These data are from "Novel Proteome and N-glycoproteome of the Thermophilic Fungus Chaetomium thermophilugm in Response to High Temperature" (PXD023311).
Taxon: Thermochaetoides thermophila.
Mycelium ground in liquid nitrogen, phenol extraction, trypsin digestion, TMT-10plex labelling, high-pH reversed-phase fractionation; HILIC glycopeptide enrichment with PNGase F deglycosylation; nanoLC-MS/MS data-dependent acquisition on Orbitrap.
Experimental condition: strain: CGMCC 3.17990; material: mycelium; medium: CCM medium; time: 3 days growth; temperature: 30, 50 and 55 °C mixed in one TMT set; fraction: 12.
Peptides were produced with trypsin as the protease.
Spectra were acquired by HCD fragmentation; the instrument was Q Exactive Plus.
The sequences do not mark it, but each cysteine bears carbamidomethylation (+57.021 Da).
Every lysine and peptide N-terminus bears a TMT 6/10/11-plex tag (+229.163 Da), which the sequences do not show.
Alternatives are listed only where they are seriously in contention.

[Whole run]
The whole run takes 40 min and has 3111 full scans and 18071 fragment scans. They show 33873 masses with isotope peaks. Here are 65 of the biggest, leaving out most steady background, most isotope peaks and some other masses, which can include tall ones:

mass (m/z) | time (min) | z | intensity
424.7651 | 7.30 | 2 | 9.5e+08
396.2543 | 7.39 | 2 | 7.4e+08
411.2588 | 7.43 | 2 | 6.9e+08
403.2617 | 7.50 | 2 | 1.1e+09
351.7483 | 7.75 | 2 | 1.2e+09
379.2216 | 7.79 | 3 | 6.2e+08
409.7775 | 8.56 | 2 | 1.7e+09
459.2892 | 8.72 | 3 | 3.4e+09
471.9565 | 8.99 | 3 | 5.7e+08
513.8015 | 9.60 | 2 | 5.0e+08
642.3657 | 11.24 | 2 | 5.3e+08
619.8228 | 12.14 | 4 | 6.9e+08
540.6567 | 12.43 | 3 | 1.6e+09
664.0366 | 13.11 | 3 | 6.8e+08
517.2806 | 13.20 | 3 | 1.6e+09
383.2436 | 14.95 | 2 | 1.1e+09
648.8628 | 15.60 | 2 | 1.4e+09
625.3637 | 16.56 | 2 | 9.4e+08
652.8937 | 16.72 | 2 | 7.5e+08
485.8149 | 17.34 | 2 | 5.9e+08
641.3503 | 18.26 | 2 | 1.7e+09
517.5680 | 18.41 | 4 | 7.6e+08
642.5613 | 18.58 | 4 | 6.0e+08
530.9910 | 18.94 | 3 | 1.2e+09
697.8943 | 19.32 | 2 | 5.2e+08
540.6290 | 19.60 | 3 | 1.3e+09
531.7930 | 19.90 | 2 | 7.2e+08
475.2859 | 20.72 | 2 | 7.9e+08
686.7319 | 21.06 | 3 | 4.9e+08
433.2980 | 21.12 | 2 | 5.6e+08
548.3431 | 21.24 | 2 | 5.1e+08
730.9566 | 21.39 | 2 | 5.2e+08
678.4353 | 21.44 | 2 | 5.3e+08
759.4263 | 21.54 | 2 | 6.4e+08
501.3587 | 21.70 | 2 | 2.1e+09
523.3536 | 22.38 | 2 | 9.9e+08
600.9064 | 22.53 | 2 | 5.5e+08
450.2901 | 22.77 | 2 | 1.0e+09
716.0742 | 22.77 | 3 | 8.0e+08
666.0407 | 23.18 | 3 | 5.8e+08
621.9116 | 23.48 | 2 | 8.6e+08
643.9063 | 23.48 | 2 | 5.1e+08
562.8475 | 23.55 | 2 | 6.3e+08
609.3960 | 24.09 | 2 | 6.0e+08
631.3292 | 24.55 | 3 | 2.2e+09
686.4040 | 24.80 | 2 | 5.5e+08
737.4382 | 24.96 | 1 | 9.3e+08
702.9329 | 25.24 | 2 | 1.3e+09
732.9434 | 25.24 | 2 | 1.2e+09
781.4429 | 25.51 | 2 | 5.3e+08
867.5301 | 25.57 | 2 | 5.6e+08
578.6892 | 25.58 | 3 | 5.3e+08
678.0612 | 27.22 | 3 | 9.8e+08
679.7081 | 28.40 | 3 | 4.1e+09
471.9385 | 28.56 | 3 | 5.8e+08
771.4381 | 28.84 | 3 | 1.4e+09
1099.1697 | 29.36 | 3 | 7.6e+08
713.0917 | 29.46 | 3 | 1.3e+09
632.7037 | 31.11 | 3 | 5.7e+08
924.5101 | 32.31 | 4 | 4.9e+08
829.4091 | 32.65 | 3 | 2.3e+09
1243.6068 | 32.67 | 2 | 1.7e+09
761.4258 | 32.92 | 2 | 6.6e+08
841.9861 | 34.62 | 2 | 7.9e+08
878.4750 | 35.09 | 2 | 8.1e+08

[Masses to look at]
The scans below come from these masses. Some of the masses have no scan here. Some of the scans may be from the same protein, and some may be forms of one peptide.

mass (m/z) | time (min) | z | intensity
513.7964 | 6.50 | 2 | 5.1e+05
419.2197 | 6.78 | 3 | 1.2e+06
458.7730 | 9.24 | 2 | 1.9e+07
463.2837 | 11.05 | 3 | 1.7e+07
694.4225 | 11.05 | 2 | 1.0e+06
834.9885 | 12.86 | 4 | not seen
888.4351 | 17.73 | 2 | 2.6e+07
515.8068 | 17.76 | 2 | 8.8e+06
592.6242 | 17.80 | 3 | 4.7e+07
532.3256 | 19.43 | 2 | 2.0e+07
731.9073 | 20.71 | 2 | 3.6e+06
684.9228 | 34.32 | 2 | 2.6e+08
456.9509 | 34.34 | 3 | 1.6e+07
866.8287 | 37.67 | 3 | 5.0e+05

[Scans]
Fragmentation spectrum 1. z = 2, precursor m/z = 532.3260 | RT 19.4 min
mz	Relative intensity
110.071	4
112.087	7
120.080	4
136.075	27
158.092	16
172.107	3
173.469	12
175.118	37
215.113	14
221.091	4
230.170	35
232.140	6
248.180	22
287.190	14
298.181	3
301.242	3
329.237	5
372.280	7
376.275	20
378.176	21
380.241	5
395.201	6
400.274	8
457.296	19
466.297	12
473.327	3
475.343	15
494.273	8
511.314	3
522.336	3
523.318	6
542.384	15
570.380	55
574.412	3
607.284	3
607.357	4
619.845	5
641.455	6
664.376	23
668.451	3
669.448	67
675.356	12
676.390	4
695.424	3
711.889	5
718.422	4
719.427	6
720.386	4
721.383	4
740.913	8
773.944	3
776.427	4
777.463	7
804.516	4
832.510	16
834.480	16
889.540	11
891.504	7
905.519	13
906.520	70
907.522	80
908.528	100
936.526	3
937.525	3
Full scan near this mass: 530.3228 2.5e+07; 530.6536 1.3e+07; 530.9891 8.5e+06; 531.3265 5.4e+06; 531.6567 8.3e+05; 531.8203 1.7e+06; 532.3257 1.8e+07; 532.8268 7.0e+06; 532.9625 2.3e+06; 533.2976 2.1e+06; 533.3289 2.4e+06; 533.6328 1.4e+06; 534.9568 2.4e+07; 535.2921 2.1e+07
Potential peptides:
1) GIGIVYGR (99%)
From: Glycogen [starch] synthase (CTHT_0028430, G0S7Q3, Chaetomium thermophilum)
Fragment matches: b5 669.448; b4 570.380; y1 175.118; cleaved tag 230.170; immonium Y 136.075; y6 664.376; y3-NH3 378.176; b3 457.296; y1-NH3 158.092; b6 832.510; a4 542.384; y2-NH3 215.113; b1 287.190; b7 889.540; b2 400.274; y4 494.273; immonium R-NH3 112.087; y7 777.463; a2 372.280; a5 641.455; y2 232.140; precursor-H2O++ 523.318; y3 395.201; a6 804.516; y5 607.357; int. YG 221.091

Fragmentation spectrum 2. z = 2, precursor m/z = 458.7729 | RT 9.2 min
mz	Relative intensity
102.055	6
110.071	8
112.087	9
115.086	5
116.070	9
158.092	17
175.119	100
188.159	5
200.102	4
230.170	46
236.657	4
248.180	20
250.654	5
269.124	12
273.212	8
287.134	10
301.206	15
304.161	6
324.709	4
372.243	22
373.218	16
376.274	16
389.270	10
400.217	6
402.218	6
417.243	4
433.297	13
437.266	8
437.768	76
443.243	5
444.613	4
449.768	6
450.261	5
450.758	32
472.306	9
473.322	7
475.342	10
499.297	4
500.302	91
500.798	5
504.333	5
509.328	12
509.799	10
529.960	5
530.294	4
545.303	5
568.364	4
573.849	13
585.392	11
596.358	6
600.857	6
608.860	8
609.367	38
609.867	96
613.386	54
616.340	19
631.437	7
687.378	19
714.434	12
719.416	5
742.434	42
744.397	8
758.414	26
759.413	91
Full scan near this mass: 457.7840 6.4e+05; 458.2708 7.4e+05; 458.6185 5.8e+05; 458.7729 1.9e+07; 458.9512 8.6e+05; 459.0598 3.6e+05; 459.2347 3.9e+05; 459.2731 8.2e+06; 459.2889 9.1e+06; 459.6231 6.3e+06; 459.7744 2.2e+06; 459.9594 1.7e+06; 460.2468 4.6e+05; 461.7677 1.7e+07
Potential peptides:
1) AAGALER (50%)
From: Uncharacterized protein (CTHT_0010190, G0S0J0, Chaetomium thermophilum), if the peptide is right
Fragment matches: y1 175.119; b4 500.302; b5 613.386; cleaved tag 230.170; b6 742.434; b2 372.243; y6 616.340; y1-NH3 158.092; b1 301.206; a6 714.434; a5 585.392; y2-NH3 287.134; a4 472.306; immonium R-NH3 112.087; a1 273.212; y3-NH3 400.217; immonium E 102.055; y2 304.161; precursor-H2O++ 449.768; precursor-NH3++ 450.261; y5 545.303; y3 417.243; int. AGA 200.102

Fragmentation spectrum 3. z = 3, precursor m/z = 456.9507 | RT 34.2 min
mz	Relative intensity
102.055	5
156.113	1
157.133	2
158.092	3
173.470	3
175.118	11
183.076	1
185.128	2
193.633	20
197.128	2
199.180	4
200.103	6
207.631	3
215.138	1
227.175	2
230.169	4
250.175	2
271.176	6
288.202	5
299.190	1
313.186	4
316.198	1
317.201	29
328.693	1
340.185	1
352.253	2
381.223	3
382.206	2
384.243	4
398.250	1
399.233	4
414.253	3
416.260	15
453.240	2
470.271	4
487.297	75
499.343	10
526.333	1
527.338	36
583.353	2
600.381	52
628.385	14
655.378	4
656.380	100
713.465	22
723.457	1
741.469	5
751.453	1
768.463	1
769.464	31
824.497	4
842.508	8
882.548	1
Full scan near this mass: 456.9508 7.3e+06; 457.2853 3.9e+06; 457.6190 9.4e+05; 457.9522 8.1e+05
Potential peptides:
1) SPLELLAQLR (99%)
From: Rhodanese domain-containing protein (CTHT_0072010, G0SFT0, Chaetomium thermophilum)
Fragment matches: b4 656.380; y4 487.297; y5 600.381; b3 527.338; b5 769.464; b1 317.201; y6 713.465; y3 416.260; a4 628.385; y1 175.118; a3 499.343; y7 842.508; y2-NH3 271.176; int. AQ 200.103; y2 288.202; immonium E 102.055; a5 741.469; int. LAQ 313.186; y4-NH3 470.271; y3-NH3 399.233; int. LL-CO 199.180; y7-H2O 824.497; cleaved tag 230.169; y1-NH3 158.092; b2 414.253; y5-NH3 583.353; int. LA 185.128; int. LA-CO 157.133; int. LL 227.175; int. PLE 340.185; b5-H2O 751.453; y3-H2O 398.250; b6 882.548

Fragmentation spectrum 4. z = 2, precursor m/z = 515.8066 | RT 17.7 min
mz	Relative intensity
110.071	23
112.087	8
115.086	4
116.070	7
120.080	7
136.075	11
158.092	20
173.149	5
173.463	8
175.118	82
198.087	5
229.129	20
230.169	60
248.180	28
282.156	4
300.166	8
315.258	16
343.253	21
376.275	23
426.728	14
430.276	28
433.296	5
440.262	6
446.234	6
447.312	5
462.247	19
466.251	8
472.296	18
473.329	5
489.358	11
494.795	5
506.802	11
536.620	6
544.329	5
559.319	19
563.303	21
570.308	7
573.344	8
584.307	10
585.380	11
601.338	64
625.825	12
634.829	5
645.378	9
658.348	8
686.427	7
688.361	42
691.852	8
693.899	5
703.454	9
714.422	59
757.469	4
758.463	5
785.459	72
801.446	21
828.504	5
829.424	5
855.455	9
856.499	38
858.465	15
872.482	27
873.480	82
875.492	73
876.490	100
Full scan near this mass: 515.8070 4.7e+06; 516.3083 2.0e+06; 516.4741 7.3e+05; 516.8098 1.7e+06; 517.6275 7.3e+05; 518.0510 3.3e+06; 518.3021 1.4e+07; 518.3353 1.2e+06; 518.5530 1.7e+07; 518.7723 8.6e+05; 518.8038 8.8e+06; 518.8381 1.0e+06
Potential peptides:
1) LEELAAR (50%)
2) IEELAAR (50%)
These differ only by I and L, which have the same mass.
From: Putative heat shock protein (CTHT_0005280, G0RY37, Chaetomium thermophilum)
Fragment matches for the leading candidate: y1 175.118; b5 785.459; b3 601.338; cleaved tag 230.169; b4 714.422; y6 688.361; b6 856.499; y4 430.276; b1 343.253; y2-NH3 229.129; y1-NH3 158.092; y5 559.319; b2 472.296; a1 315.258; precursor-H2O++ 506.802; a3 573.344; y3-NH3 300.166; immonium R-NH3 112.087; a4 686.427; a6 828.504; a5 757.469

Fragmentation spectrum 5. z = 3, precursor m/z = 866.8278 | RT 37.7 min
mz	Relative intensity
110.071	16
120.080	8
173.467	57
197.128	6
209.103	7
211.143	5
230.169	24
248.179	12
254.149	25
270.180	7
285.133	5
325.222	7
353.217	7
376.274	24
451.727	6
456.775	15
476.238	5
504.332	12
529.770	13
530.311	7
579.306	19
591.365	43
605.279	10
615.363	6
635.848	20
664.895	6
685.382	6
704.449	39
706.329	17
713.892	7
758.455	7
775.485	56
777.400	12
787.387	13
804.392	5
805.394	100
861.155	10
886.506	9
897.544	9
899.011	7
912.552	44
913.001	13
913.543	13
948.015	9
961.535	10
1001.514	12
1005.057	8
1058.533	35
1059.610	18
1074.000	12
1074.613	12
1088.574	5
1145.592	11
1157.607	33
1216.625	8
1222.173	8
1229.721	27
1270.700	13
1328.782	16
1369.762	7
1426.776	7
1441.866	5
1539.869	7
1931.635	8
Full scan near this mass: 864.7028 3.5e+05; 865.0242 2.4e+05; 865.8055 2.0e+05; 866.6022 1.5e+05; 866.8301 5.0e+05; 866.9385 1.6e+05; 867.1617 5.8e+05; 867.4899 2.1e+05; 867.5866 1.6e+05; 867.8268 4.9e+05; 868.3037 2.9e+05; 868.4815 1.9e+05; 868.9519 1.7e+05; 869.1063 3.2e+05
Potential peptides:
1) DMETVPVGVIVGLFHAISQK (99%)
From: C6 finger domain-containing protein (CTHT_0042290, G0SAH3, Chaetomium thermophilum)
Fragment matches: b5 805.394; y5 775.485; y6 912.552; y3 591.365; y4 704.449; b8 1058.533; b9 1157.607; y9 1229.721; int. PVG 254.149; y1 376.274; cleaved tag 230.169; y7 1059.610; b4 706.329; y10 1328.782; immonium H 110.071; y6++ 456.775; b10 1270.700; b5-H2O 787.387; b7 1001.514; y2 504.332; a5 777.400; b3 605.279; precursor-NH3+++ 861.155; y15++ 897.544; b16++ 948.015; immonium F 120.080; y7++ 530.311; int. GVI 270.180; b11 1369.762; y5-NH3 758.455; int. VPVG 353.217; b13 1539.869; int. HA 209.103; b12 1426.776; y10++ 664.895; y9++ 615.363; int. VP 197.128; y11 1441.866; b2 476.238; int. FH 285.133

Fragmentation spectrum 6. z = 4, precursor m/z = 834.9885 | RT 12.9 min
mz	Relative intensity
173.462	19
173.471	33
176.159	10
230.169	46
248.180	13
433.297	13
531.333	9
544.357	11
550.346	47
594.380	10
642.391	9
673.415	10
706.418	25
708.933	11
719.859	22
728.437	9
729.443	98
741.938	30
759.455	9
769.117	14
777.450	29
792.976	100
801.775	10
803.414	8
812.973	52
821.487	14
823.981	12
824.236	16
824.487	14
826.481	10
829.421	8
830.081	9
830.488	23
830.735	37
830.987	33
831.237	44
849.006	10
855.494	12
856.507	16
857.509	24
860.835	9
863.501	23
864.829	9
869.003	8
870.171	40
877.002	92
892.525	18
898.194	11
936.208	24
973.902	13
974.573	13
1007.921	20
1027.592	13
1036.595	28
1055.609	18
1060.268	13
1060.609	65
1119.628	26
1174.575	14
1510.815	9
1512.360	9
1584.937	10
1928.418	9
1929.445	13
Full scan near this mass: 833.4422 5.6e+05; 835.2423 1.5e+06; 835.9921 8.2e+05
Potential peptides:
1) STIGGPKPSGAAAAQPAAGTTKPGAAGK (99%)
From: General transcription and DNA repair factor IIH subunit TFB4 (CTHT_0004460, G0RXV8, Chaetomium thermophilum)
Fragment matches: y13++ 792.976; y6 729.443; b15++ 877.002; b14++ 812.973; b7++ 550.346; cleaved tag 230.169; precursor-NH3++++ M+2 831.237; b22+++ 870.171; precursor-NH3++++ 830.735; precursor-NH3++++ M+1 830.987; b12++ 741.938; b13++ 777.450; y21++ 1119.628; b11++ 706.418; y25+++ 936.208; precursor-H2O++++ 830.488; y15++ 892.525; y26+++ 973.902; y2 433.297; y19++ 1027.592; y11++ 708.933; y23+++ 898.194; y13 1584.937; y10++ 673.415; y8++ 594.380; b9++ 642.391; b3 531.333

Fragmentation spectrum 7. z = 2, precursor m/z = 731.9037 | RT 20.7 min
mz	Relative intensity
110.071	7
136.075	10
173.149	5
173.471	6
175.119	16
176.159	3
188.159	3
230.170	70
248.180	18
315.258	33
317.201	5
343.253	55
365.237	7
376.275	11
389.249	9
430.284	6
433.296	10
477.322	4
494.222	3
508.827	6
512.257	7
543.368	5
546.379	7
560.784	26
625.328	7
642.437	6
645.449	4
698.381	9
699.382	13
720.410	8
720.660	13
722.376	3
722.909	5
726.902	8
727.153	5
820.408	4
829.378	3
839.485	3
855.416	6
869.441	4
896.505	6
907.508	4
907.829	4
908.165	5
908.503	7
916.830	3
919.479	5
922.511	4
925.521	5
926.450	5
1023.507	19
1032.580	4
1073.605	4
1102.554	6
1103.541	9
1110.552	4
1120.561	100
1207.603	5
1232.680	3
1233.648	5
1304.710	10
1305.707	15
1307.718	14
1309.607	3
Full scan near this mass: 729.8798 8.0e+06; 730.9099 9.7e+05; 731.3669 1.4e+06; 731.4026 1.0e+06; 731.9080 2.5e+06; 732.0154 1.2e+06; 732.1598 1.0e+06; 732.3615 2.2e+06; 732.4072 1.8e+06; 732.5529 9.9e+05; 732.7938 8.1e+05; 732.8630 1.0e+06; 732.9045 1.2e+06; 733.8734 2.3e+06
Potential peptides:
1) LPPATESLYSR (85%)
From: Protein farnesyltransferase subunit beta (CTHT_0042280, G0SAH2, Chaetomium thermophilum)
Fragment matches: y10 1120.561; cleaved tag 230.170; b1 343.253; a1 315.258; y10++ 560.784; y9 1023.507; y1 175.119; immonium Y 136.075; y10-NH3 1103.541; y5 625.328; y9++ 512.257; y7 855.416; y10-H2O 1102.554; y8 926.450; b7 925.521; b7-H2O 907.508

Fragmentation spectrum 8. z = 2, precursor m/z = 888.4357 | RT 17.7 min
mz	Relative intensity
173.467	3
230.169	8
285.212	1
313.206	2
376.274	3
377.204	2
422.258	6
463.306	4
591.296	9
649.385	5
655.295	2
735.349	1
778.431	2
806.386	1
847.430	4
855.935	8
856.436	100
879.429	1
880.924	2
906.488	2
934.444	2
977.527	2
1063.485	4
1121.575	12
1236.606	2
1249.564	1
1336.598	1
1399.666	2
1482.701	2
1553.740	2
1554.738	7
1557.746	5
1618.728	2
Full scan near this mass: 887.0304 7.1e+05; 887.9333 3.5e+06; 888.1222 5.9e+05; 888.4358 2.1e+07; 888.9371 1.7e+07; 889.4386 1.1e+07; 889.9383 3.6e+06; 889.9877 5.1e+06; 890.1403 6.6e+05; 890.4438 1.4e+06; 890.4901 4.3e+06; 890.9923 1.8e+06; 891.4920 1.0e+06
Potential peptides:
1) M(+15.99)YDGSAQEWSK (99%)
From: Rhodanese domain-containing protein (CTHT_0072010, G0SFT0, Chaetomium thermophilum)
Fragment matches: precursor-CH4SO++ 856.436; y8 1121.575; b3-CH4SO 591.296; cleaved tag 230.169; y3 649.385; y2 463.306; b8-CH4SO 1063.485; y1 376.274; y4 778.431; y6 977.527; y10 1399.666; b3 655.295; y9 1236.606; b7-CH4SO 934.444; y5 906.488; b1 377.204; b5-CH4SO 735.349; b9-CH4SO 1249.564; precursor-H2O++ 879.429; b6-CH4SO 806.386; b10-CH4SO 1336.598

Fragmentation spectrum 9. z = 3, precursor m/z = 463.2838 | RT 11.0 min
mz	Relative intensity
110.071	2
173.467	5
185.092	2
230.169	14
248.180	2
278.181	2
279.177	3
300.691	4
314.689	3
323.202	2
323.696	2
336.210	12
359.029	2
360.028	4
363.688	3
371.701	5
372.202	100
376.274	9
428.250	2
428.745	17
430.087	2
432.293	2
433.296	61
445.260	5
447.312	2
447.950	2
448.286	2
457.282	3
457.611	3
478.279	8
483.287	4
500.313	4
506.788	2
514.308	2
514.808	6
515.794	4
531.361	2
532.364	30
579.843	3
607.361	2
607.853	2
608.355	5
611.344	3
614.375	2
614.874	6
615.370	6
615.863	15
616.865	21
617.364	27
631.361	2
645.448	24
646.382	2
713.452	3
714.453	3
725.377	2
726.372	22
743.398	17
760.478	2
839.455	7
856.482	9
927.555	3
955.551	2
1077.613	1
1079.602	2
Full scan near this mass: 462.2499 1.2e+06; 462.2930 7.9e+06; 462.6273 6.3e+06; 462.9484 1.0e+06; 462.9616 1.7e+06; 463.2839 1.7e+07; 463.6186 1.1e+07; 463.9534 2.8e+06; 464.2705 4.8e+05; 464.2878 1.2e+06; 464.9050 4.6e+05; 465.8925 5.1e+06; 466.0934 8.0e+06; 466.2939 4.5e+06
Potential peptides:
1) RGGQDLVGK (99%)
From: L-asparaginase-like protein (CTHT_0041660, G0SAB3, Chaetomium thermophilum)
Fragment matches: b5++ 372.202; y2 433.296; y3 532.364; y4 645.448; b5-NH3 726.372; b5 743.398; b6++ 428.745; cleaved tag 230.169; y1 376.274; b6 856.482; b7++ 478.279; b6-NH3 839.455; b3-NH3 483.287; b3 500.313; precursor-NH3+++ 457.611; b4-NH3 611.344; a7 927.555; b5-NH3++ 363.688; b4++ 314.689; precursor-H2O+++ 457.282; b7 955.551; y5 760.478; b8++ 506.788

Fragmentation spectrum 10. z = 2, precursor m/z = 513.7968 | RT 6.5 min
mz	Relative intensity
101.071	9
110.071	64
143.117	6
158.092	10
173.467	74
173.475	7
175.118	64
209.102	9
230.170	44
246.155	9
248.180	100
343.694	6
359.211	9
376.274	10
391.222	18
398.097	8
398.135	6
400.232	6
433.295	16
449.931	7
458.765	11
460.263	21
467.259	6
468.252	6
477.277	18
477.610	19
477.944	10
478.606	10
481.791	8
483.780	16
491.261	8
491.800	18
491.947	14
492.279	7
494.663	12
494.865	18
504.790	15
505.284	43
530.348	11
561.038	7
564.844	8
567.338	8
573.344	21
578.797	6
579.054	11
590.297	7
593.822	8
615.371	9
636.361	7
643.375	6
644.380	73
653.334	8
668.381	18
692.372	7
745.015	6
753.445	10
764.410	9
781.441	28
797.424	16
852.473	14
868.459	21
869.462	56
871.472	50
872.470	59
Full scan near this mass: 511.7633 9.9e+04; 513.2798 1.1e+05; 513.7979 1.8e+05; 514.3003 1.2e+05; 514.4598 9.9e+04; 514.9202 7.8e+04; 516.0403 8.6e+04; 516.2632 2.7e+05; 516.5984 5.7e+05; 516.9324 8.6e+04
Potential peptides:
1) ETIAHAR (98%)
From: Threonine aldolase-like protein (CTHT_0056570, G0SCA9, Chaetomium thermophilum)
Fragment matches: b4 644.380; immonium H 110.071; y1 175.118; cleaved tag 230.170; precursor-NH3++ 505.284; b5 781.441; b2 460.263; b3 573.344; y6 668.381; b5++ 391.222; precursor-H2O++ 504.790; b6 852.473; a5 753.445; y1-NH3 158.092; y2 246.155; b1 359.211; y5 567.338

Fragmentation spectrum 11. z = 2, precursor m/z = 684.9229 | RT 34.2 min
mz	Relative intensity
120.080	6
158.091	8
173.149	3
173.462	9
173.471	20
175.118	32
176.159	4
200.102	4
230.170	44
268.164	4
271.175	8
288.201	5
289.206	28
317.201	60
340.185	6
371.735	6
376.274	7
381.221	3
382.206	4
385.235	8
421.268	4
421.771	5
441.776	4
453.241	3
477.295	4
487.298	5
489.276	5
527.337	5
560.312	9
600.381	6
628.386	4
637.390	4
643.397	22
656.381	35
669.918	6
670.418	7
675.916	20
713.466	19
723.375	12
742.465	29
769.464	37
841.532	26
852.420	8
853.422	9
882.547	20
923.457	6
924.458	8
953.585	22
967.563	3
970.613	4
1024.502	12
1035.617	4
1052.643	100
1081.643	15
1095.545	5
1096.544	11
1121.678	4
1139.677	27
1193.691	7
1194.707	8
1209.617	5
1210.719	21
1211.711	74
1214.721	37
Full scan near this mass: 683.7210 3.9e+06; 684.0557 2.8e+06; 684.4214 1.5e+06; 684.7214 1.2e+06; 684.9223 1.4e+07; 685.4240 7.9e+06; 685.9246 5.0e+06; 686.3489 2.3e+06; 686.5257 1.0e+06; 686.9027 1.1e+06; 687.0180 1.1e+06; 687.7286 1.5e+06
The same neutral mass as scan 3, at another charge and at about the same time. Shared peaks include scan 3's b4, b5, b6, y1, y2, y4, y5 and y6.
Potential peptides:
1) SPLELLAQLR (99%)
From: Rhodanese domain-containing protein (CTHT_0072010, G0SFT0, Chaetomium thermophilum)
Fragment matches: y9 1052.643; b1 317.201; cleaved tag 230.170; b5 769.464; b4 656.381; y1 175.118; a1 289.206; b7 953.585; precursor-H2O++ 675.916; b6 882.547; y6 713.466; b8 1081.643; y2-NH3 271.175; y1-NH3 158.091; y5 600.381; int. PLE 340.185; b3 527.337; y4 487.298; y2 288.201; int. PLELLA 637.390; a4 628.386; y9-NH3 1035.617; int. AQ 200.102

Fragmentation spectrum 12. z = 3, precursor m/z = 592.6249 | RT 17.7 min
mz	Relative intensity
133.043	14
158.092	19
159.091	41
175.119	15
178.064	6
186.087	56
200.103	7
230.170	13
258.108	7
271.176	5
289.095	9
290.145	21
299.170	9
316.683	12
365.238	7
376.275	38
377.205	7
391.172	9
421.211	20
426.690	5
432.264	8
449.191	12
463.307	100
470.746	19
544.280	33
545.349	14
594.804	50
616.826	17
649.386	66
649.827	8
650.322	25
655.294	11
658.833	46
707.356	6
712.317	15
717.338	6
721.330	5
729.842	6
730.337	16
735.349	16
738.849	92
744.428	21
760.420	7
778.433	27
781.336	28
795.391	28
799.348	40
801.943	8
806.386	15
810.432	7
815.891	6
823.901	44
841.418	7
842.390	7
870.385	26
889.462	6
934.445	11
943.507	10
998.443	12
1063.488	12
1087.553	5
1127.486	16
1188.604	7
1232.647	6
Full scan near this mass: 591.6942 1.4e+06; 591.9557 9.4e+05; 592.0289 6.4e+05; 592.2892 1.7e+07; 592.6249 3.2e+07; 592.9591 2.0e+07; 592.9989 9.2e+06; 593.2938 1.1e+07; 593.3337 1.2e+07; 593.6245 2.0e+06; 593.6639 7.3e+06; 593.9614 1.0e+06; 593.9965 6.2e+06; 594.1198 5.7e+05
Same neutral mass as scan 8, at another charge and at about the same time. The peaks in common include scan 8's b1, b3, y1, y2, y3 and y4.
Potential peptides:
1) M(+15.99)YDGSAQEWSK (99%)
From: Rhodanese domain-containing protein (CTHT_0072010, G0SFT0, Chaetomium thermophilum)
Fragment matches: y2 463.307; y3 649.386; immonium W 159.091; b5 799.348; y1 376.275; b5-H2O 781.336; y4 778.433; b6 870.385; b8 1127.486; b5-CH4SO 735.349; b6-CH4SO 806.386; b4 712.317; cleaved tag 230.170; b8-CH4SO 1063.488; b7 998.443; y3-NH3++ 316.683; b3 655.294; b7-CH4SO 934.445; y4-H2O 760.420; b1 377.205; a6 842.390; y5-NH3 889.462

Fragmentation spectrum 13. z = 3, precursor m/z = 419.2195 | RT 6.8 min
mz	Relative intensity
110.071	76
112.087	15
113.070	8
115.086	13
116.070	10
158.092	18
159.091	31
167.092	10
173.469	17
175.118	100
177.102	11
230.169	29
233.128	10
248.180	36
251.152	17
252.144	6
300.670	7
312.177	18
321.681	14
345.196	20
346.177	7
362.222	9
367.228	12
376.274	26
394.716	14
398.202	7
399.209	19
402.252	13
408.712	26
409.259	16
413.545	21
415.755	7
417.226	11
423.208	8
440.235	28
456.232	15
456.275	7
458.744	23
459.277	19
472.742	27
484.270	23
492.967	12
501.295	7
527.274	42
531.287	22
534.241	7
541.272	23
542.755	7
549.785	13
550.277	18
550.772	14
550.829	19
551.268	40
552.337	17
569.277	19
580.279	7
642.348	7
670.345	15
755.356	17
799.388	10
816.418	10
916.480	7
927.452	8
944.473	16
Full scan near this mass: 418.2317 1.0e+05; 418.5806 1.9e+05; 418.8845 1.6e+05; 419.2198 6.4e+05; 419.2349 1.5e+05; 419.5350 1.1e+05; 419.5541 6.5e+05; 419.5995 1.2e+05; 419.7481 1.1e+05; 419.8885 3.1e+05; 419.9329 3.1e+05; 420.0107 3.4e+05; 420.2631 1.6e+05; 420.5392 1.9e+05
Potential peptides:
1) DRWEQHR (99%)
From: L-asparaginase-like protein (CTHT_0041660, G0SAB3, Chaetomium thermophilum)
Fragment matches: y1 175.118; immonium H 110.071; y4-H2O 551.268; immonium W 159.091; cleaved tag 230.169; y3 440.235; b5++ 472.742; b4++ 408.712; b2-NH3 484.270; b6++ 541.272; precursor-NH3+++ 413.545; b1 345.196; y4 569.277; y2 312.177; y1-NH3 158.092; b2++ 251.152; y5 755.356; b5 944.473; immonium R-NH3 112.087; y6++ 456.232; b3-NH3 670.345; b4 816.418; b4-NH3 799.388; b5-NH3 927.452; y3-NH3 423.208; b2 501.295; a5 916.480

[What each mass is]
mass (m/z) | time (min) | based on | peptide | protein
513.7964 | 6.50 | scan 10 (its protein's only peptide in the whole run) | ETIAHAR | Threonine aldolase-like protein (G0SCA9) (rests on one peptide)
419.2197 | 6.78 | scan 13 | DRWEQHR | L-asparaginase-like protein (G0SAB3)
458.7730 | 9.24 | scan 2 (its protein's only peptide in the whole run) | AAGALER (uncertain) | Uncharacterized protein (G0S0J0), if the peptide is right (rests on one peptide)
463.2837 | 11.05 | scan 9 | RGGQDLVGK | L-asparaginase-like protein (G0SAB3)
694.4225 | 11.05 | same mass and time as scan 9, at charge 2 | RGGQDLVGK | L-asparaginase-like protein (G0SAB3)
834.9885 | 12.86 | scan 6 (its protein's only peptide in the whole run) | STIGGPKPSGAAAAQPAAGTTKPGAAGK | General transcription and DNA repair factor IIH subunit TFB4 (G0RXV8) (rests on one peptide)
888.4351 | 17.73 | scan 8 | M(+15.99)YDGSAQEWSK | Rhodanese domain-containing protein (G0SFT0)
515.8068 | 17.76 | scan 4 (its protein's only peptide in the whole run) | LEELAAR (I or L uncertain) | Putative heat shock protein (G0RY37) (rests on one peptide)
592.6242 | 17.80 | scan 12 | M(+15.99)YDGSAQEWSK | Rhodanese domain-containing protein (G0SFT0)
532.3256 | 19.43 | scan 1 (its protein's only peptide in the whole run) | GIGIVYGR | Glycogen [starch] synthase (G0S7Q3) (rests on one peptide)
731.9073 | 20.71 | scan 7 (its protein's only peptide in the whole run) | LPPATESLYSR | Protein farnesyltransferase subunit beta (G0SAH2) (rests on one peptide)
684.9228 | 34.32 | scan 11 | SPLELLAQLR | Rhodanese domain-containing protein (G0SFT0)
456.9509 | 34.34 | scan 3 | SPLELLAQLR | Rhodanese domain-containing protein (G0SFT0)
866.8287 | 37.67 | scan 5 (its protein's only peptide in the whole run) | DMETVPVGVIVGLFHAISQK | C6 finger domain-containing protein (G0SAH3) (rests on one peptide)

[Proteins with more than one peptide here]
- Scans 3, 8, 11 and 12: 2 peptides of Rhodanese domain-containing protein (CTHT_0072010, G0SFT0, Chaetomium thermophilum). These scans cover residues 265-274 and 316-326 of its 332 residues.
- Scans 9 and 13: 2 peptides of L-asparaginase-like protein (CTHT_0041660, G0SAB3, Chaetomium thermophilum). These scans cover residues 139-147 and 198-204 of its 477 residues.